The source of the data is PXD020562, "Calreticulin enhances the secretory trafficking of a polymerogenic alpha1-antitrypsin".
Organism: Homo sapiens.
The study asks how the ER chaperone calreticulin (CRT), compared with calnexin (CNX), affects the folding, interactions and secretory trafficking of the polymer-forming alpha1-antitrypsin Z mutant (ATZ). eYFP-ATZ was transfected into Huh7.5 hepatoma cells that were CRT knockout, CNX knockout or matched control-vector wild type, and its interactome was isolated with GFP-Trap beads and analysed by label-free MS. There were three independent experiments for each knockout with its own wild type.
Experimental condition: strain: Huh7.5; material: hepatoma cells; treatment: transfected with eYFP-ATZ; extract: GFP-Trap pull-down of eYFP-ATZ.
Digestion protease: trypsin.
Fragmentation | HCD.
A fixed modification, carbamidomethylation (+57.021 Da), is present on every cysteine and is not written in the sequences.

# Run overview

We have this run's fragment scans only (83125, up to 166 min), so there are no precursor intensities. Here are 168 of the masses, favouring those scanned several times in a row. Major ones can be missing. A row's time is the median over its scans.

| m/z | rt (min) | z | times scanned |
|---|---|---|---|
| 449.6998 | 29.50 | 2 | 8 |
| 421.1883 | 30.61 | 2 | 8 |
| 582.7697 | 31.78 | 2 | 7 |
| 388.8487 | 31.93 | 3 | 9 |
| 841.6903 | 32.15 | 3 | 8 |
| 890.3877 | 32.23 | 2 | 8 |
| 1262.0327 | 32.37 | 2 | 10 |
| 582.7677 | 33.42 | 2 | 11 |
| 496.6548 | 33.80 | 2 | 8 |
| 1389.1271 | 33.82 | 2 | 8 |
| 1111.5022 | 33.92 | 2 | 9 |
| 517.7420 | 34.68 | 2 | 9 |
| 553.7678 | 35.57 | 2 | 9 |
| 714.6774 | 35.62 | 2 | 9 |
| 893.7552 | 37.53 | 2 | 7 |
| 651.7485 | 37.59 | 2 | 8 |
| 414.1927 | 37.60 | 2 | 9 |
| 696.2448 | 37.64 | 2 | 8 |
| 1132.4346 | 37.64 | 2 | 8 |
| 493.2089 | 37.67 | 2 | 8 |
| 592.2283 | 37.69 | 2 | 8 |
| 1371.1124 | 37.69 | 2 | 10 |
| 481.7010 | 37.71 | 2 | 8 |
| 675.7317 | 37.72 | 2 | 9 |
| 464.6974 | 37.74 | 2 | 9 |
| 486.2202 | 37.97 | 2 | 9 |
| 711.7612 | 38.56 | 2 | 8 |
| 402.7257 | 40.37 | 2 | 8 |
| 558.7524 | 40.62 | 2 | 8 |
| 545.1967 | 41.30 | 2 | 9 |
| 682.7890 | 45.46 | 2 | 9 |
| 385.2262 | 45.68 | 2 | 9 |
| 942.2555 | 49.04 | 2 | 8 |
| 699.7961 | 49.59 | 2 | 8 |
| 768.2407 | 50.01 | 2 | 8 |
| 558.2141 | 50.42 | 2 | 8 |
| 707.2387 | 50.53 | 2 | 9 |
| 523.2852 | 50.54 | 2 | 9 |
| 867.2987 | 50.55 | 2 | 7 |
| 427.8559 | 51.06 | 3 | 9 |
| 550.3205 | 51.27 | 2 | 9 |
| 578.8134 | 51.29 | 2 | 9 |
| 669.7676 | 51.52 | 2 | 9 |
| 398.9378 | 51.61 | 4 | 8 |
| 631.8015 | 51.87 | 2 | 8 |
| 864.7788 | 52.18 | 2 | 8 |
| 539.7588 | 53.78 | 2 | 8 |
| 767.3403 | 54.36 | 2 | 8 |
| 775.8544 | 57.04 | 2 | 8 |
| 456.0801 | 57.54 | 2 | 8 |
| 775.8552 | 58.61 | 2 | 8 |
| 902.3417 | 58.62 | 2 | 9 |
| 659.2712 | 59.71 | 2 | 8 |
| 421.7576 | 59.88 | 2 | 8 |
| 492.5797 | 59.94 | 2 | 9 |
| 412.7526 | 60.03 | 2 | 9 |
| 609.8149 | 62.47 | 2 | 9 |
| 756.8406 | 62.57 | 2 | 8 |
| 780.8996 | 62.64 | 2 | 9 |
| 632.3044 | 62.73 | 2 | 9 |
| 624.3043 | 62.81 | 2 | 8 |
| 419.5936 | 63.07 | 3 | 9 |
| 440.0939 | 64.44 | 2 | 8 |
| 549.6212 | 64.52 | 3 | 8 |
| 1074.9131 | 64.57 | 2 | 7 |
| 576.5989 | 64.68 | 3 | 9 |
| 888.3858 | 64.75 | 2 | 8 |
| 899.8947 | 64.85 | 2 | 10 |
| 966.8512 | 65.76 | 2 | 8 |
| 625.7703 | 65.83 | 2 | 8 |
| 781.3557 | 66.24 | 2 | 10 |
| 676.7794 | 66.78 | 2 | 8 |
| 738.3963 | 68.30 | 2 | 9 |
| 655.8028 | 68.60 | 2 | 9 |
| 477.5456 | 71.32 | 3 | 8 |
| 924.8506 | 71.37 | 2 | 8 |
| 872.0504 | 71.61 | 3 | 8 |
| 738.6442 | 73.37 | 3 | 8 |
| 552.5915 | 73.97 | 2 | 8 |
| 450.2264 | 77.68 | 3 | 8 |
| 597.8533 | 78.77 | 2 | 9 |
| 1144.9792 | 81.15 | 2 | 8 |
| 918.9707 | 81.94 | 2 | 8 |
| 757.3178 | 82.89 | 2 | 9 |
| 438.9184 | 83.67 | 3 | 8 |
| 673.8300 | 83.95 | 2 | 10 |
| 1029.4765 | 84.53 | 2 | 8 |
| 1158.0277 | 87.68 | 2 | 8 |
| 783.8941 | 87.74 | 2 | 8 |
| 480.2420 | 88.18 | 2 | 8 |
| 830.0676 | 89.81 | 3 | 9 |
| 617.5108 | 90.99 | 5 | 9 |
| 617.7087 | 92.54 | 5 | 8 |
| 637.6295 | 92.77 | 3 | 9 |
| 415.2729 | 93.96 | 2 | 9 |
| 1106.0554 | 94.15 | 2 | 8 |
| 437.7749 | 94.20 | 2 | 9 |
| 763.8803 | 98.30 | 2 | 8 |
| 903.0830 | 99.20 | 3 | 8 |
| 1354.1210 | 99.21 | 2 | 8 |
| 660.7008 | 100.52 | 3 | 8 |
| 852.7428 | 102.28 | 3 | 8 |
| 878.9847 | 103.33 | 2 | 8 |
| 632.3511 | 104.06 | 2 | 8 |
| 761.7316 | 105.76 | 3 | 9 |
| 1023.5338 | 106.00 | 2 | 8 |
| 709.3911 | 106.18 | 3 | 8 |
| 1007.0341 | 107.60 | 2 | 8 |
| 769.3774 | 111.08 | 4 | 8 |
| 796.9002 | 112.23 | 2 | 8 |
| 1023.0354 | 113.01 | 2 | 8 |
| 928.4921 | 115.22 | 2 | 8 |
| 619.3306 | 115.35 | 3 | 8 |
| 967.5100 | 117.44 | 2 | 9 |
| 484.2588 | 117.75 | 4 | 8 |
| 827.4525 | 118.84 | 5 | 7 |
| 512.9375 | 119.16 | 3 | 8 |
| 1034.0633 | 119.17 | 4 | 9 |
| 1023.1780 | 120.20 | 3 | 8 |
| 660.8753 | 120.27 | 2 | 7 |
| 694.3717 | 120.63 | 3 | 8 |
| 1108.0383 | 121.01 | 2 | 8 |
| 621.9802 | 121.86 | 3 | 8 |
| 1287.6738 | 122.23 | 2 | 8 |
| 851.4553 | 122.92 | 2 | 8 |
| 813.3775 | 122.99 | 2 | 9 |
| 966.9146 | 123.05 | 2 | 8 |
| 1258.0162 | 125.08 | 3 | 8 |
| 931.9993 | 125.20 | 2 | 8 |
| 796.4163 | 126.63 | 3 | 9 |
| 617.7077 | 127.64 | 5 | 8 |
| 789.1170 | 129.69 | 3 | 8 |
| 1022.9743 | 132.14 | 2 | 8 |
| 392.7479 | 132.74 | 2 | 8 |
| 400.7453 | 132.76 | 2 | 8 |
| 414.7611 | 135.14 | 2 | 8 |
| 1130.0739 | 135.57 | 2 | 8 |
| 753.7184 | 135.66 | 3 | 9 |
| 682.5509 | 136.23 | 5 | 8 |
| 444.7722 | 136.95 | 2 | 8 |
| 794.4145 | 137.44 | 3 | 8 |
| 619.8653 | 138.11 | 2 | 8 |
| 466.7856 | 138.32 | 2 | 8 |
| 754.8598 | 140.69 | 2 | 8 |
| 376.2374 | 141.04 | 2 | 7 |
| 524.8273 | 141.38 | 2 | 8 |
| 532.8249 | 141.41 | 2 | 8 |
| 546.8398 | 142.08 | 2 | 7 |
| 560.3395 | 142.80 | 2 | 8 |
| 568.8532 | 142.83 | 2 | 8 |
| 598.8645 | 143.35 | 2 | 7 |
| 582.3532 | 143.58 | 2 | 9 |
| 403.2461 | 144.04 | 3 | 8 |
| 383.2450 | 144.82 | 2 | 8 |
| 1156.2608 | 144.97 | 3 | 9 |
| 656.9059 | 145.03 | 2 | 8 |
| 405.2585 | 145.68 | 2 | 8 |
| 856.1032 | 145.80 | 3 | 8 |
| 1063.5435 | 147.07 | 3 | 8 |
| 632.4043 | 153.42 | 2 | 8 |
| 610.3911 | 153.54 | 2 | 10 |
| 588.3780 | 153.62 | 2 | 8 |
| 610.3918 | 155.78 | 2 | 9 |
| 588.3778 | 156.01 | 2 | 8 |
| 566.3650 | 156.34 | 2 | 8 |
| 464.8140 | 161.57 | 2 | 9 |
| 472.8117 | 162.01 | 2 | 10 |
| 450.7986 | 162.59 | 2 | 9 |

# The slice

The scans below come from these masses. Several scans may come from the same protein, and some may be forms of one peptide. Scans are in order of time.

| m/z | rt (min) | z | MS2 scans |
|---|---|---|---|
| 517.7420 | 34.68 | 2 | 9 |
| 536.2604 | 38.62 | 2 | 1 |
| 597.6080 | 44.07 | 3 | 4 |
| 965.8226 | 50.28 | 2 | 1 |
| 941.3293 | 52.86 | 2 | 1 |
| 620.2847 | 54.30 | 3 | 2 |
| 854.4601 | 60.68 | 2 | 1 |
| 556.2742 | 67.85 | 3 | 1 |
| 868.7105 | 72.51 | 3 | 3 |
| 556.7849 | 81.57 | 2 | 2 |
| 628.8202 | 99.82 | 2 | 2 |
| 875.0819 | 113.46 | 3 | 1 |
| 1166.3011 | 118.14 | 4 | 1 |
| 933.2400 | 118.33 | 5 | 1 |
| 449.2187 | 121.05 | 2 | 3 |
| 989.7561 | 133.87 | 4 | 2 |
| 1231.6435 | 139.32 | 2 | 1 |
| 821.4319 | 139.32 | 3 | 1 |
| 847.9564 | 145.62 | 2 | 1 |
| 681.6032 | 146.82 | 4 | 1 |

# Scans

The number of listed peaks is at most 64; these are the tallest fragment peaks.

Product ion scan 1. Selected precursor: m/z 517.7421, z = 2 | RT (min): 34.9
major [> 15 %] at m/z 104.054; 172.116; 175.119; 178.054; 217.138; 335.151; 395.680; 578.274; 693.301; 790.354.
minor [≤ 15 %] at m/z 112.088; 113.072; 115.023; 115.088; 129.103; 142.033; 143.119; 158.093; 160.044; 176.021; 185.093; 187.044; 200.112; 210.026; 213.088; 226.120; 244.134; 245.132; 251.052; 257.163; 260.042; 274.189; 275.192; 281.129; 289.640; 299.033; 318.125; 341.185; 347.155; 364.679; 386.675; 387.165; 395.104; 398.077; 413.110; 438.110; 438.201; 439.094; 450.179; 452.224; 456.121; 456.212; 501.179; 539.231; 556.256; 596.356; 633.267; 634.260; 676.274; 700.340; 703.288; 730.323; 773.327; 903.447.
Explained peaks: y(1) +R = 175.119; y(2) +C = 335.151; y(3) +D = 450.179; y(4) +K = 578.274; y(4)²⁺ = 289.640; y(5) +D = 693.301; y(5)²⁺ = 347.155; y(6) +P = 790.354; y(6)²⁺ = 395.680; y(7) +L = 903.447; y(7)²⁺ = 452.224; b(2) +ML = 245.132; b(6) = 700.340; y(1)-NH3 = 158.093; y(2)-NH3 = 318.125; y(4)-NH3²⁺ = 281.129; y(5)-NH3 = 676.274; y(6)-NH3 = 773.327; y(6)-H2O²⁺ = 386.675; y(6)-NH3²⁺ = 387.165; a(2) = 217.138; internal PD-CO = 185.093; internal PD = 213.088; internal PDK = 341.185; internal PDKD = 456.212; imm. M = 104.054; imm. R-NH3 = 112.088
Top candidate: MLPDKDCR
Match confidence: 99%
Source protein: Cofilin-1 (CFL1, P23528)

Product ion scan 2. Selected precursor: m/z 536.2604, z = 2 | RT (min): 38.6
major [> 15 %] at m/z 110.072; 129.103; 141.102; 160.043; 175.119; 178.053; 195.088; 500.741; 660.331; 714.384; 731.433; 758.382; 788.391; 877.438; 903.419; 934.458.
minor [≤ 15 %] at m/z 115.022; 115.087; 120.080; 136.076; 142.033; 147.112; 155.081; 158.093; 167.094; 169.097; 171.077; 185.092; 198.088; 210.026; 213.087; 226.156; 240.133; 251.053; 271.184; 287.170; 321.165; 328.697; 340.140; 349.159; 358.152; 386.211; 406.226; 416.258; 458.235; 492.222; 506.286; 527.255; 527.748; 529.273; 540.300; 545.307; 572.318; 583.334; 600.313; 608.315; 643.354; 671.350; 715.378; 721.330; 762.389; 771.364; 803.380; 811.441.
Explained peaks: y(1) +R = 175.119; y(5) = 583.334; y(7) +YM = 877.438; y(8) +G = 934.458; b(2) +HG = 195.088; b(3) +Y = 358.152; y(1)-NH3 = 158.093; b(3)-H2O = 340.140; a(2) = 167.094; precursor-H2O²⁺ = 527.255; precursor-NH3²⁺ = 527.748; imm. H = 110.072; imm. Y = 136.076
Top candidate: HGYMGHLTR
Match confidence: 99%
Source protein: Serine/threonine-protein phosphatase 6 regulatory subunit 3 (PPP6R3, Q5H9R7)

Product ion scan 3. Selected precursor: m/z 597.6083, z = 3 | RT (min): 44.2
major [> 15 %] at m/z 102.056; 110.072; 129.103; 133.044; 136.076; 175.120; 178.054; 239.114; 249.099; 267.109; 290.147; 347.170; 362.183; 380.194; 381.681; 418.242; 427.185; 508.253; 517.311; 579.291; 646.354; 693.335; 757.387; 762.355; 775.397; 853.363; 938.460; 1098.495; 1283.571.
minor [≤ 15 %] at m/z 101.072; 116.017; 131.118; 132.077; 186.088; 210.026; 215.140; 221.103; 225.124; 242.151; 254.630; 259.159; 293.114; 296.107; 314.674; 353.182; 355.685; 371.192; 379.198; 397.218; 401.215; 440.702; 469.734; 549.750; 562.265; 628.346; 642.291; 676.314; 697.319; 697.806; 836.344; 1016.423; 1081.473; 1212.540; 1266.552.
Explained peaks: y(1) +R = 175.120; y(2) +D = 290.147; y(3) +K = 418.242; y(4) +V = 517.311; y(4)²⁺ = 259.159; y(5) +E = 646.354; y(6) +E = 775.397; y(7) +Y = 938.460; y(7)²⁺ = 469.734; y(8) +C = 1098.495; y(8)²⁺ = 549.750; y(9) +N = 1212.540; y(10) +A = 1283.571; y(10)²⁺ = 642.291; b(2) +HE = 267.109; b(3) +L = 380.194; b(4) +Q = 508.253; b(4)²⁺ = 254.630; b(5) +A = 579.291; b(6) +N = 693.335; b(6)²⁺ = 347.170; b(7) +C = 853.363; b(7)²⁺ = 427.185; b(8) +Y = 1016.423; y(3)-NH3 = 401.215; y(5)-H2O = 628.346; y(5)-H2O²⁺ = 314.674; y(6)-H2O = 757.387; y(6)-H2O²⁺ = 379.198; y(8)-NH3 = 1081.473; y(10)-NH3 = 1266.552; y(11)-H2O²⁺ = 697.319; y(11)-NH3²⁺ = 697.806; b(2)-H2O = 249.099; b(3)-H2O = 362.183; b(5)-NH3 = 562.265; b(6)-NH3 = 676.314; b(7)-NH3 = 836.344; a(2) = 239.114; internal AN = 186.088; internal LQ = 242.151; internal YE = 293.114; internal ELQ-H2O = 353.182; internal ELQ = 371.192; imm. Q = 101.072; imm. E = 102.056; imm. H = 110.072; imm. C(cam) = 133.044; imm. Y = 136.076
Top candidate: HELQANCYEEVKDR
Match confidence: 99%
Source protein: Cofilin-1 (CFL1, P23528)

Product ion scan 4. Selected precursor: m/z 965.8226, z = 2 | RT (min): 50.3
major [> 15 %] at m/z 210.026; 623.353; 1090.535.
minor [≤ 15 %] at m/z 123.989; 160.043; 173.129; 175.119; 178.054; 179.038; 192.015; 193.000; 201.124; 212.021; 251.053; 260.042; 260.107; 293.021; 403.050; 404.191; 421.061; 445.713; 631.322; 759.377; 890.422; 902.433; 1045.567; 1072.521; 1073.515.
Explained peaks: none
Top candidate: no peptide assigned

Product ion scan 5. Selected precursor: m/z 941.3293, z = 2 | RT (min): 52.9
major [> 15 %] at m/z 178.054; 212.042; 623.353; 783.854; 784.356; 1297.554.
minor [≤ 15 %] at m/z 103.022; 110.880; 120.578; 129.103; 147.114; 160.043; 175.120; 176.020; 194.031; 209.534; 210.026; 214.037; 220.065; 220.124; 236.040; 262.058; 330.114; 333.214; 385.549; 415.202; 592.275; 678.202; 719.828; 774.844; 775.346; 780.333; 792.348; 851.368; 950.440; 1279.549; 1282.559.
Explained peaks: none
Top candidate: unassigned

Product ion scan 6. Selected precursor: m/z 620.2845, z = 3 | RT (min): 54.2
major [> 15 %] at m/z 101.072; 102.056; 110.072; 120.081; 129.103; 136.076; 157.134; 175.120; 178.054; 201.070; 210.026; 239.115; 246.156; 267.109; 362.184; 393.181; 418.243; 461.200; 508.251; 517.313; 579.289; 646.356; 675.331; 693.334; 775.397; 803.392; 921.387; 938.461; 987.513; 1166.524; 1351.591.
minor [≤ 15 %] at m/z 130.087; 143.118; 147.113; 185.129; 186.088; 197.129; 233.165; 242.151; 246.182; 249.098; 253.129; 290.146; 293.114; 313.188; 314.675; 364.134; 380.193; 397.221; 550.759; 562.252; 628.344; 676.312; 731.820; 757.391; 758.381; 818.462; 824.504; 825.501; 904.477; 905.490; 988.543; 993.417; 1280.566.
Explained peaks: none
Top candidate: no reliable match

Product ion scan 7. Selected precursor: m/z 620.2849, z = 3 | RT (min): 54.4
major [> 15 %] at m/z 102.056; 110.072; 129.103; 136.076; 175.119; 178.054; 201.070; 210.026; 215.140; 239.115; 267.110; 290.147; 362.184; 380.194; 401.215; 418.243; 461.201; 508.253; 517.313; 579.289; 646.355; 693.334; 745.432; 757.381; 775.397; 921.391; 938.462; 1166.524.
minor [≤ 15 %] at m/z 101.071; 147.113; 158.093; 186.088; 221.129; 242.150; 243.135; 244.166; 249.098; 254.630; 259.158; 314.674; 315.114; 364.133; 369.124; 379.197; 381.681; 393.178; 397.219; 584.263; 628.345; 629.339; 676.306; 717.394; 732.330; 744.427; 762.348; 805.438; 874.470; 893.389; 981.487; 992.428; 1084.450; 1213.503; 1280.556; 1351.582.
Explained peaks: none
Top candidate: none found

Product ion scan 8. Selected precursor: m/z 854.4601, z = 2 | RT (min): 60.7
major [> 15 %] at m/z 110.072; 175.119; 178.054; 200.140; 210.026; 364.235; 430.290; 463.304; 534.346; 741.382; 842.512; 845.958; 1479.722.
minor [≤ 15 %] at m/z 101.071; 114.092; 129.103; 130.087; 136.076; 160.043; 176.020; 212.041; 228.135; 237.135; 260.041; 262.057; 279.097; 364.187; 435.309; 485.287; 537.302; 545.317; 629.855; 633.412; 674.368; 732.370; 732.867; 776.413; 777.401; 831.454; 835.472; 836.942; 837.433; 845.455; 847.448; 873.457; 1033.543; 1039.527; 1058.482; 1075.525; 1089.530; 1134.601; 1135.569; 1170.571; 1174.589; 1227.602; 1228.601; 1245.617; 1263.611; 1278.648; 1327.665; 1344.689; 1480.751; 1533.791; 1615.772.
Explained peaks: y(1) +R = 175.119; y(3) +VR = 430.290; y(4) +D = 545.317; y(7) +VND = 873.457; y(9) +SD = 1075.525; y(10) +V = 1174.589; y(11) +A = 1245.617; y(12) +V = 1344.689; y(13)²⁺ +H = 741.382; b(3) +LLH = 364.235; b(4) +V = 463.304; b(5) +A = 534.346; b(6) +V = 633.412; b(8) +SD = 835.472; b(12) = 1278.648; b(14) +VR = 1533.791; y(9)-NH3 = 1058.482; y(11)-H2O = 1227.602; y(11)-NH3 = 1228.601; y(12)-NH3 = 1327.665; y(13)-H2O²⁺ = 732.370; y(13)-NH3²⁺ = 732.867; a(4) = 435.309; precursor-H2O²⁺ = 845.455; precursor-NH3²⁺ = 845.958; imm. H = 110.072
Top candidate: LLHVAVSDVNDDVRR
Match confidence: 99%
Source protein: 26S proteasome non-ATPase regulatory subunit 1 (PSMD1, Q99460)

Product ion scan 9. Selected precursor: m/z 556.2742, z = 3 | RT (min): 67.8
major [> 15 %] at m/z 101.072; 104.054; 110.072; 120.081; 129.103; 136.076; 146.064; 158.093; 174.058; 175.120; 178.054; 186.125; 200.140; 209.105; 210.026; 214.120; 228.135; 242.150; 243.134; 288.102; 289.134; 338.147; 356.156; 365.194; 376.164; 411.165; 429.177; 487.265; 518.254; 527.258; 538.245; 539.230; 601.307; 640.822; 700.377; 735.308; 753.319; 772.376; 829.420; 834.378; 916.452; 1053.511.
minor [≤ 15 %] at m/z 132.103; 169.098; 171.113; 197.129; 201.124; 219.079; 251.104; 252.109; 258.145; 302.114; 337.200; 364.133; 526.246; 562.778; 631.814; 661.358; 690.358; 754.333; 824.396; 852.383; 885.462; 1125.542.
Explained peaks: y(1) +R = 175.120; y(4) +PNT = 487.265; y(5) +N = 601.307; y(6) +V = 700.377; y(7) +E = 829.420; y(8) +S = 916.452; y(9) +H = 1053.511; y(9)²⁺ = 527.258; y(10)²⁺ +A = 562.778; y(12)²⁺ +GV = 640.822; y(13)²⁺ +V = 690.358; b(1) +[Acetyl]-M = 174.058; b(2) +N = 288.102; y(1)-NH3 = 158.093; y(9)-H2O²⁺ = 518.254; y(12)-H2O²⁺ = 631.814; a(1) = 146.064; internal VA = 171.113; internal NV-CO = 186.125; internal AH = 209.105; internal NV = 214.120; internal GVA = 228.135; internal GVAH = 365.194; imm. M = 104.054; imm. H = 110.072
Top candidate: [Acetyl]-MNVGVAHSEVNPNTR
Match confidence: 90%
Source protein: ORM1-like protein 1 (ORMDL1, Q9P0S3) (or a close relative)

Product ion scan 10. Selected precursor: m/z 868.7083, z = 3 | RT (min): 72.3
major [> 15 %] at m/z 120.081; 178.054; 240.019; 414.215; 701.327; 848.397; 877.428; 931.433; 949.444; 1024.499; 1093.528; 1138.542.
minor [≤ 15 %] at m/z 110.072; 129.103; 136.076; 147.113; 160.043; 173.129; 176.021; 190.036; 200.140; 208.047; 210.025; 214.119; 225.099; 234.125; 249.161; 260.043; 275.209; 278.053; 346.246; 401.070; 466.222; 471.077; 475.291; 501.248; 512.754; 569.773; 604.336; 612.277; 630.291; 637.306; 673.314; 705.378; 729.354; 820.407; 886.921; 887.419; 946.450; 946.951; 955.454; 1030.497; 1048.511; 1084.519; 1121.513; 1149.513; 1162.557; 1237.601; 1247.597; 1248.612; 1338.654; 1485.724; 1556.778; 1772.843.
Explained peaks: y(1) +K = 147.113; y(7) = 848.397; y(8) +T = 949.444; y(9) +V = 1048.511; y(1)-H2O = 129.103; y(8)-H2O = 931.433; y(8)-H2O²⁺ = 466.222; y(9)-H2O = 1030.497; a(2) = 173.129; imm. H = 110.072; imm. F = 120.081
Top candidate: LSSVCMGQEDNM[Oxidation]TSVTN[Deamidated]HFSQSK
Match confidence: 30%
Also possible: LSSVCM[Oxidation]GQEDNMTSVTN[Deamidated]HFSQSK (20%); LSSVCMGQEDNM[Oxidation]TSVTNHFSQ[Deamidated]SK (5%)
These differ only in where the modification sits.
Source protein: E3 ubiquitin-protein ligase RAD18 (RAD18, Q9NS91), if the peptide is right

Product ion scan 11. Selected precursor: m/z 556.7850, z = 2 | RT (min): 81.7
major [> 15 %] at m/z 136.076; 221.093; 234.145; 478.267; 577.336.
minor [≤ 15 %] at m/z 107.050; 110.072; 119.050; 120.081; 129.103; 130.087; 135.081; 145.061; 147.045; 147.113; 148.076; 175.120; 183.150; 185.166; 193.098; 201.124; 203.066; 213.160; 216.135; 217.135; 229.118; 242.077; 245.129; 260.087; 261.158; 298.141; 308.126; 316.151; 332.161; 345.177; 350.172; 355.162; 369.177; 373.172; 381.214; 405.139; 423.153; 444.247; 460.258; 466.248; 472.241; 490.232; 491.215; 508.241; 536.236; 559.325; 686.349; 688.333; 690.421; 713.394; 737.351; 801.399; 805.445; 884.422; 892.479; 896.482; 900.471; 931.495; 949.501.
Explained peaks: y(1) +K = 147.113; y(2) +S = 234.145; y(3) +F = 381.214; y(4) +P = 478.267; y(5) +V = 577.336; y(6) +I = 690.421; y(7) +D = 805.445; y(8) +S = 892.479; y(9) +G = 949.501; b(2) +YG = 221.093; b(3) +S = 308.126; b(4) +D = 423.153; b(5) +I = 536.236; y(1)-H2O = 129.103; y(1)-NH3 = 130.087; y(2)-H2O = 216.135; y(4)-H2O = 460.258; y(5)-H2O = 559.325; y(9)-H2O = 931.495; y(9)-H2O²⁺ = 466.248; b(4)-H2O = 405.139; a(2) = 193.098; a(5) = 508.241; internal GS = 145.061; internal IV-CO = 185.166; internal DI-CO = 201.124; internal SD = 203.066; internal IV = 213.160; internal PF-CO = 217.135; internal DI = 229.118; internal GSD-H2O = 242.077; internal PF = 245.129; internal GSD = 260.087; internal SDI-H2O = 298.141; internal SDI = 316.151; internal PFS = 332.161; internal GSDI = 373.172; imm. F = 120.081; imm. Y = 136.076
Top candidate: YGSDIVPFSK
Match confidence: 99%
Source protein: X-ray repair cross-complementing protein 5 (XRCC5, P13010)

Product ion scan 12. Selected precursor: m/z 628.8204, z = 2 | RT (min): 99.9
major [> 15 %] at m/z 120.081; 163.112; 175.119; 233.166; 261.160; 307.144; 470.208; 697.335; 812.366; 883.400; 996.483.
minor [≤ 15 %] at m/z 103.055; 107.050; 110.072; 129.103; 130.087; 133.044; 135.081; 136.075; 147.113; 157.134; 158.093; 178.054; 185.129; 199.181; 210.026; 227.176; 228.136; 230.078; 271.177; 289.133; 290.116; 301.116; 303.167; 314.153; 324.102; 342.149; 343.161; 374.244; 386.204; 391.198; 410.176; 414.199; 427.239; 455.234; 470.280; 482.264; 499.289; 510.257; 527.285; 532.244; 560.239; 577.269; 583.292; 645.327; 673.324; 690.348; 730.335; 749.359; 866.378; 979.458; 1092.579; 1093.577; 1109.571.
Explained peaks: y(1) +K = 147.113; y(2) +C = 307.144; y(3) +Y = 470.208; y(4) +L = 583.292; y(5) +N = 697.335; y(6) +D = 812.366; y(7) +A = 883.400; y(8) +L = 996.483; y(9) +L = 1109.571; b(2) +FL = 261.160; b(3) +L = 374.244; y(1)-H2O = 129.103; y(1)-NH3 = 130.087; y(2)-H2O = 289.133; y(2)-NH3 = 290.116; y(7)-NH3 = 866.378; y(8)-NH3 = 979.458; a(2) = 233.166; internal LA-CO = 157.134; internal LA = 185.129; internal LL-CO = 199.181; internal LL = 227.176; internal NL = 228.136; internal DN = 230.078; internal ADN = 301.116; internal YC = 324.102; internal DNL = 343.161; internal NLY = 391.198; internal LADN = 414.199; imm. F = 120.081; imm. C(cam) = 133.044; imm. Y = 136.075
Top candidate: FLLADNLYCK
Match confidence: 99%
Source protein: Prefoldin subunit 3 (VBP1, P61758)

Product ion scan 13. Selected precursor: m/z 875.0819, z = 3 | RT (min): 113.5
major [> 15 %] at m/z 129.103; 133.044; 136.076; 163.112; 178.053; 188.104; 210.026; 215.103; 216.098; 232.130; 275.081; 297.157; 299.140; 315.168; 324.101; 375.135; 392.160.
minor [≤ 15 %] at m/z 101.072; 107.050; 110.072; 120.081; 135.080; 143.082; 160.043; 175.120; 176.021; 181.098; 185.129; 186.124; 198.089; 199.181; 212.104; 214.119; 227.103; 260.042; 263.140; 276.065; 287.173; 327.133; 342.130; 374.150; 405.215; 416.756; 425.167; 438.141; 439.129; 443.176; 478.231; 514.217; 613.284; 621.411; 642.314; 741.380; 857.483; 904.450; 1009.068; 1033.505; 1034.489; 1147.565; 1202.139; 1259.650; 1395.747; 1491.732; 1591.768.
Explained peaks: none
Top candidate: no confident match

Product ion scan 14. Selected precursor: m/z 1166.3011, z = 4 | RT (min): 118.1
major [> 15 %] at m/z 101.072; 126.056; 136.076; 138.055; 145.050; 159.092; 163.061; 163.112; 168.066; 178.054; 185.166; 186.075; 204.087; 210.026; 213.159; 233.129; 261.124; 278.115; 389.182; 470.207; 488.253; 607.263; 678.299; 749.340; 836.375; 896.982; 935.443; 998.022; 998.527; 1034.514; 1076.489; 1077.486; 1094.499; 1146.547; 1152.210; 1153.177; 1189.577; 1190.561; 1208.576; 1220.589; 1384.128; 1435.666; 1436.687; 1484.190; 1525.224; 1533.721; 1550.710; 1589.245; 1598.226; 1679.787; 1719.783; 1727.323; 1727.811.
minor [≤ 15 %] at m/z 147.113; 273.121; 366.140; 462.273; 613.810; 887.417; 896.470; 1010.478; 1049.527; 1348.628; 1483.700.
Explained peaks: none
Top candidate: none found

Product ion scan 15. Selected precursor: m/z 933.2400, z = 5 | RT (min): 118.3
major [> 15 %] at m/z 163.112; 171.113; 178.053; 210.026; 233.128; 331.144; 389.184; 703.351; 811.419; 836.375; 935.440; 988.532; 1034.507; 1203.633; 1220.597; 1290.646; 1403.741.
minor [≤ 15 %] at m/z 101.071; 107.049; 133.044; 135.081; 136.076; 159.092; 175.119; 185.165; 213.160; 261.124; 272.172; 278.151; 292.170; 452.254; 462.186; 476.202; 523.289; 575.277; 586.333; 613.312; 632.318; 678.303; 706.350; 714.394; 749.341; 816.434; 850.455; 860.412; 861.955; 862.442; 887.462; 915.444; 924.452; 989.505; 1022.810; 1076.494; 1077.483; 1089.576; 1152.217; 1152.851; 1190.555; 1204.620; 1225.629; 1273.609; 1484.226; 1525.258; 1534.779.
Explained peaks: none
Top candidate: no confident match

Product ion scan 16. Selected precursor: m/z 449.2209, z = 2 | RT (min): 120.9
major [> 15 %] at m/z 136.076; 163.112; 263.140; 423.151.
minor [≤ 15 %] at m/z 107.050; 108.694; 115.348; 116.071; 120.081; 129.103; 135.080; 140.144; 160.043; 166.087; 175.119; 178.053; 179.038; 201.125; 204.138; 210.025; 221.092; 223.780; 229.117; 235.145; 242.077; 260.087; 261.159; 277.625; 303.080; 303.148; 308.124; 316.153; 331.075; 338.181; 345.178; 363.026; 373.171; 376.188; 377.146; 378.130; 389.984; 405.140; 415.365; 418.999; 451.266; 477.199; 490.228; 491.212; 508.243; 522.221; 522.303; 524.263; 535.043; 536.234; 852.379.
Relative to scan 11, the neutral mass is about 215.13 Da lighter. Shared peaks include scan 11's b(2), b(3), b(4) and b(5). Moved by the same mass: that scan's y(3) to 166.087 (y(1) here), y(4) to 263.140 (y(2) here).
Explained peaks: y(1) +F = 166.087; y(2) +P = 263.140; b(2) +YG = 221.092; b(3) +S = 308.124; b(4) +D = 423.151; b(5) +I = 536.234; b(4)-H2O = 405.140; a(5) = 508.243; internal DI-CO = 201.125; internal DI = 229.117; internal GSD-H2O = 242.077; internal GSD = 260.087; internal SDI = 316.153; internal GSDI = 373.171; imm. F = 120.081; imm. Y = 136.076
Top candidate: YGSDIVPF
Match confidence: 99%
Source protein: X-ray repair cross-complementing protein 5 (XRCC5, P13010)

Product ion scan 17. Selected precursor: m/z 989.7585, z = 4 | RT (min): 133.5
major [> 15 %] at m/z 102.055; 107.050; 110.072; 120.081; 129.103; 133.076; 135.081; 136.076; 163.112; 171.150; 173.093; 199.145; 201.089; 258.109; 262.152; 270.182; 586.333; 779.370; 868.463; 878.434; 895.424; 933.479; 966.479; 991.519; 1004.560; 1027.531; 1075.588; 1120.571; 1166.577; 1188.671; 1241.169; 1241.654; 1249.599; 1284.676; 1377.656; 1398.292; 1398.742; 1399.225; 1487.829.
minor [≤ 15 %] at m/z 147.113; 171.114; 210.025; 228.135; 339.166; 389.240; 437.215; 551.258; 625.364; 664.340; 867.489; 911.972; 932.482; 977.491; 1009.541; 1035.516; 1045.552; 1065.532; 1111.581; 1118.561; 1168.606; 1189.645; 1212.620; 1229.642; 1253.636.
Explained peaks: y(1) +K = 147.113; y(3) +LE = 389.240; y(5) +HV = 625.364; y(7) +EI = 867.489; y(8) +H = 1004.560; y(9) +A = 1075.588; y(10) +L = 1188.671; y(13) +ADI = 1487.829; y(21)²⁺ = 1241.169; y(22)²⁺ +S = 1284.676; y(24)³⁺ +NI = 932.482; b(2) +VV = 199.145; b(3) +A = 270.182; y(1)-H2O = 129.103; y(10)-NH3²⁺ = 586.333; a(2) = 171.150; internal AEG = 258.109; imm. E = 102.055; imm. H = 110.072; imm. F = 120.081; imm. Y = 136.076
Top candidate: VVAEGFDSANGINISPDDKYIYVADILAHEIHVLEK isolated at M+1
Match confidence: 50%
Also possible: VVAEGFDSAN[Deamidated]GINISPDDKYIYVADILAHEIHVLEK (25%); VVAEGFDSANGIN[Deamidated]ISPDDKYIYVADILAHEIHVLEK (10%)
Source protein: Serum paraoxonase/arylesterase 2 (PON2, Q15165)

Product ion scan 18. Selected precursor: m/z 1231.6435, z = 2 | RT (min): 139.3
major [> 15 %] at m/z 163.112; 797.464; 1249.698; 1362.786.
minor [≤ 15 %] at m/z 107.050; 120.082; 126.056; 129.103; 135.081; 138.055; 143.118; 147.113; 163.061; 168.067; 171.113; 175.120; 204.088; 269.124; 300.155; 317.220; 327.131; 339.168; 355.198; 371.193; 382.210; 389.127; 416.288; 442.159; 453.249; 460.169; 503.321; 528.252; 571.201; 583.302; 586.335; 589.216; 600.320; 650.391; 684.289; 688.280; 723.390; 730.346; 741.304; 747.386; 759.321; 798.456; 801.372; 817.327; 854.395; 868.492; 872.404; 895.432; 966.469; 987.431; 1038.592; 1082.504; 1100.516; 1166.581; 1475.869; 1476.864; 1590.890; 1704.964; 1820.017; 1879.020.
Explained peaks: y(1) +K = 147.113; y(3) +GL = 317.220; y(4) +V = 416.288; y(5) +S = 503.321; y(6) +F = 650.391; y(7) +F = 797.464; y(8) +A = 868.492; y(10) +GL = 1038.592; y(12) +PN = 1249.698; y(13) +L = 1362.786; y(14) +I = 1475.869; y(15) +D = 1590.890; b(2) +GI = 171.113; b(3) +E = 300.155; b(4) +A = 371.193; b(8) = 759.321; b(9) +I = 872.404; b(10) +D = 987.431; b(11) +I = 1100.516; y(1)-H2O = 129.103; b(8)-H2O = 741.304; b(9)-H2O = 854.395; b(11)-H2O = 1082.504; a(2) = 143.118; internal PNG = 269.124; internal LPNG = 382.210; internal PNGLA = 453.249; internal PNGLAF = 600.320; imm. F = 120.082; y(14) isotope = 1476.864
Top candidate: GIEAGSEDIDILPNGLAFFSVGLK
Match confidence: 99%
Source protein: Serum paraoxonase/arylesterase 2 (PON2, Q15165)

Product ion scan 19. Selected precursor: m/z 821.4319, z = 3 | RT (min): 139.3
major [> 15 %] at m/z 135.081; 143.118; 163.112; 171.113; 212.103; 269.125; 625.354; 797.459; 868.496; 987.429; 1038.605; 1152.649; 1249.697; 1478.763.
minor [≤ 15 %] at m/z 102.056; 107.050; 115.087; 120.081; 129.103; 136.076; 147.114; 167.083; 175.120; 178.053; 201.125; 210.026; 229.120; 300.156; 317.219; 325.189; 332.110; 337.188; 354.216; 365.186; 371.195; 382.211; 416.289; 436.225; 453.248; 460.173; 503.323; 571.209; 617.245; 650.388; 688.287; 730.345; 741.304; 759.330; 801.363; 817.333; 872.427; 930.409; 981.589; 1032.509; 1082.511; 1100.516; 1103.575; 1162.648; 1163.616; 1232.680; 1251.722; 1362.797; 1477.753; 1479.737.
Same neutral mass as scan 18, in a different charge state and at about the same time. Shared peaks include scan 18's y(4), y(5), y(6), y(7), y(8), y(10), y(12) and y(13).
Explained peaks: y(1) +K = 147.114; y(3) +GL = 317.219; y(4) +V = 416.289; y(5) +S = 503.323; y(6) +F = 650.388; y(7) +F = 797.459; y(8) +A = 868.496; y(9) +L = 981.589; y(10) +G = 1038.605; y(11) +N = 1152.649; y(12) +P = 1249.697; y(12)²⁺ = 625.354; y(13) +L = 1362.797; b(2) +GI = 171.113; b(3) +E = 300.156; b(4) +A = 371.195; b(8) = 759.330; b(10) +ID = 987.429; b(11) +I = 1100.516; y(1)-H2O = 129.103; y(12)-NH3 = 1232.680; b(8)-H2O = 741.304; b(11)-H2O = 1082.511; a(2) = 143.118; internal DI-CO = 201.125; internal PN = 212.103; internal DI = 229.120; internal PNG = 269.125; internal LPN = 325.189; internal SED = 332.110; internal LPNG = 382.211; internal PNGLA = 453.248; imm. E = 102.056; imm. F = 120.081
Top candidate: GIEAGSEDIDILPNGLAFFSVGLK
Match confidence: 99%
Source protein: Serum paraoxonase/arylesterase 2 (PON2, Q15165)

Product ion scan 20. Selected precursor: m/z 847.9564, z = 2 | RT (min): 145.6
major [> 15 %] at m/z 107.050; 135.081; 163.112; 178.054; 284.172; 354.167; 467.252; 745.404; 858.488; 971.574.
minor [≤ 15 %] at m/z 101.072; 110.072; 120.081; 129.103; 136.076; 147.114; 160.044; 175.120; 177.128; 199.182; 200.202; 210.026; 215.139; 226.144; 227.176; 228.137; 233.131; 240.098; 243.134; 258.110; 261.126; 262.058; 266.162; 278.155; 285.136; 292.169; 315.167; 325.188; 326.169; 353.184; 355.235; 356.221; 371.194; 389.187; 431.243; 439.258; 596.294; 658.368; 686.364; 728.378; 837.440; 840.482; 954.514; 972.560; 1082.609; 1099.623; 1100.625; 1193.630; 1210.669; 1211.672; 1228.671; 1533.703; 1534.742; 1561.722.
Explained peaks: y(1) +K = 147.114; y(2) +H = 284.172; y(3) +F = 431.243; y(5) +NI = 658.368; y(6) +S = 745.404; y(7) +L = 858.488; y(8) +L = 971.574; y(9) +Q = 1099.623; y(10) +E = 1228.671; b(3) +[Gln->pyro-Glu]-QEI = 354.167; b(4) +I = 467.252; b(5) +E = 596.294; b(7) +QL = 837.440; y(1)-H2O = 129.103; y(2)-H2O = 266.162; y(6)-NH3 = 728.378; y(7)-H2O = 840.482; y(9)-NH3 = 1082.609; y(10)-H2O = 1210.669; a(3) = 326.169; a(4) = 439.258; internal LSN = 315.167; internal IEQ-H2O = 353.184; internal QLL = 355.235; internal EII = 356.221; internal IEQ = 371.194; imm. Q = 101.072; imm. H = 110.072; imm. F = 120.081; y(9) isotope = 1100.625; y(10)-H2O isotope = 1211.672
Top candidate: [Gln->pyro-Glu]-QEIIEQLLSNIFHK
Match confidence: 99%
Source protein: Serine/threonine-protein phosphatase 6 regulatory subunit 3 (PPP6R3, Q5H9R7)

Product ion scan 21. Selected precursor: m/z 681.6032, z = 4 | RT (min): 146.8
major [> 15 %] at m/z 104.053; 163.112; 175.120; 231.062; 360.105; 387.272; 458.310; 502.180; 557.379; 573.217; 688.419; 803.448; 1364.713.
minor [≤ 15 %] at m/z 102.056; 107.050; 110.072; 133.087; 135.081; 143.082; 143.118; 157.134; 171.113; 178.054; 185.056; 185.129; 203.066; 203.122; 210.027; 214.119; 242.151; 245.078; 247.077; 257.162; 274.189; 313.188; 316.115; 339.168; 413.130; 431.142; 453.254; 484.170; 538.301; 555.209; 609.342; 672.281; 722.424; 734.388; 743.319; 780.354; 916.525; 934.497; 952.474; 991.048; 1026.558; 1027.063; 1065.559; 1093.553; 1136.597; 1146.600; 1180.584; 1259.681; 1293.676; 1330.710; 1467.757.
Explained peaks: y(1) +R = 175.120; y(2) +V = 274.189; y(3) +I = 387.272; y(4) +A = 458.310; y(5) +V = 557.379; y(6) +M = 688.419; y(7) +D = 803.448; y(8) +L = 916.525; y(11) +LDD = 1259.681; y(12) +A = 1330.710; y(13) +H = 1467.757; y(13)²⁺ = 734.388; y(17)²⁺ = 934.497; y(18)²⁺ +L = 991.048; y(19)²⁺ +A = 1026.558; b(2) +DD = 231.062; b(3) +E = 360.105; b(4) +A = 431.142; b(5) +A = 502.180; b(6) +A = 573.217; b(7) +V = 672.281; b(8) +A = 743.319; y(2)-NH3 = 257.162; b(4)-H2O = 413.130; b(5)-H2O = 484.170; b(6)-H2O = 555.209; a(2) = 203.066; internal AA = 143.082; internal AV-CO = 143.118; internal AL-CO = 157.134; internal AV = 171.113; internal AL = 185.129; internal AAA = 214.119; internal AAV = 242.151; internal DE = 245.078; internal DM = 247.077; internal AAAV = 313.188; internal DEA = 316.115; imm. E = 102.056; imm. M = 104.053; imm. H = 110.072; y(19)²⁺ isotope = 1027.063
Top candidate: DDEAAAVALSSLIHALDDLDMVAIVR
Match confidence: 99%
Source protein: X-ray repair cross-complementing protein 5 (XRCC5, P13010)

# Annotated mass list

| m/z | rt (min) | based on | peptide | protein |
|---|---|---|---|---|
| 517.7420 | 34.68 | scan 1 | MLPDKDCR | CFL1 |
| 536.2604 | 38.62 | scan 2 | HGYMGHLTR | PPP6R3 |
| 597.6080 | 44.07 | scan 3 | HELQANCYEEVKDR | CFL1 |
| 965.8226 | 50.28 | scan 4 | unknown | - |
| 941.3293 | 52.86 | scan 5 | unknown | - |
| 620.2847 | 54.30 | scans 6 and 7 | unknown | - |
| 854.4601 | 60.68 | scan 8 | LLHVAVSDVNDDVRR | PSMD1 |
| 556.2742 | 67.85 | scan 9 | [Acetyl]-MNVGVAHSEVNPNTR | ORMDL1 (or a close relative) |
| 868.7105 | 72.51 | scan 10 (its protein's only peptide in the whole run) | LSSVCMGQEDNM[Oxidation]TSVTN[Deamidated]HFSQSK (only a guess) | RAD18, if the peptide is right (rests on one peptide) |
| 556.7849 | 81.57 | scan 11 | YGSDIVPFSK | XRCC5 |
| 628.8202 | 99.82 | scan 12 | FLLADNLYCK | VBP1 |
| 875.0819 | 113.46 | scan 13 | unknown | - |
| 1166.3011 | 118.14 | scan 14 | unknown | - |
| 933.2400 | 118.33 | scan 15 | unknown | - |
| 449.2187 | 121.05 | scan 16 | YGSDIVPF | XRCC5 |
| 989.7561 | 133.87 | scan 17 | VVAEGFDSANGINISPDDKYIYVADILAHEIHVLEK isolated at M+1 (modification uncertain) | PON2 |
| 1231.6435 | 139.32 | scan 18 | GIEAGSEDIDILPNGLAFFSVGLK | PON2 |
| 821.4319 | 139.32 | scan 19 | GIEAGSEDIDILPNGLAFFSVGLK | PON2 |
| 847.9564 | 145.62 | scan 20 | [Gln->pyro-Glu]-QEIIEQLLSNIFHK | PPP6R3 |
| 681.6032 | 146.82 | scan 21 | DDEAAAVALSSLIHALDDLDMVAIVR | XRCC5 |

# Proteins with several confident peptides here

- Scans 1 and 3: 2 peptides of Cofilin-1 (CFL1, P23528). These scans cover residues 74-81 and 133-146 of its 166 residues.
- Scans 2 and 20: 2 peptides of Serine/threonine-protein phosphatase 6 regulatory subunit 3 (PPP6R3, Q5H9R7). These scans cover residues 245-258 and 455-463 of its 873 residues.
- Scans 11, 16 and 21: 3 peptides of X-ray repair cross-complementing protein 5 (XRCC5, P13010). These scans cover residues 316-325 and 369-394 of its 732 residues.
- Scans 17, 18 and 19: 2 peptides of Serum paraoxonase/arylesterase 2 (PON2, Q15165). These scans cover residues 47-70 and 214-249 of its 354 residues.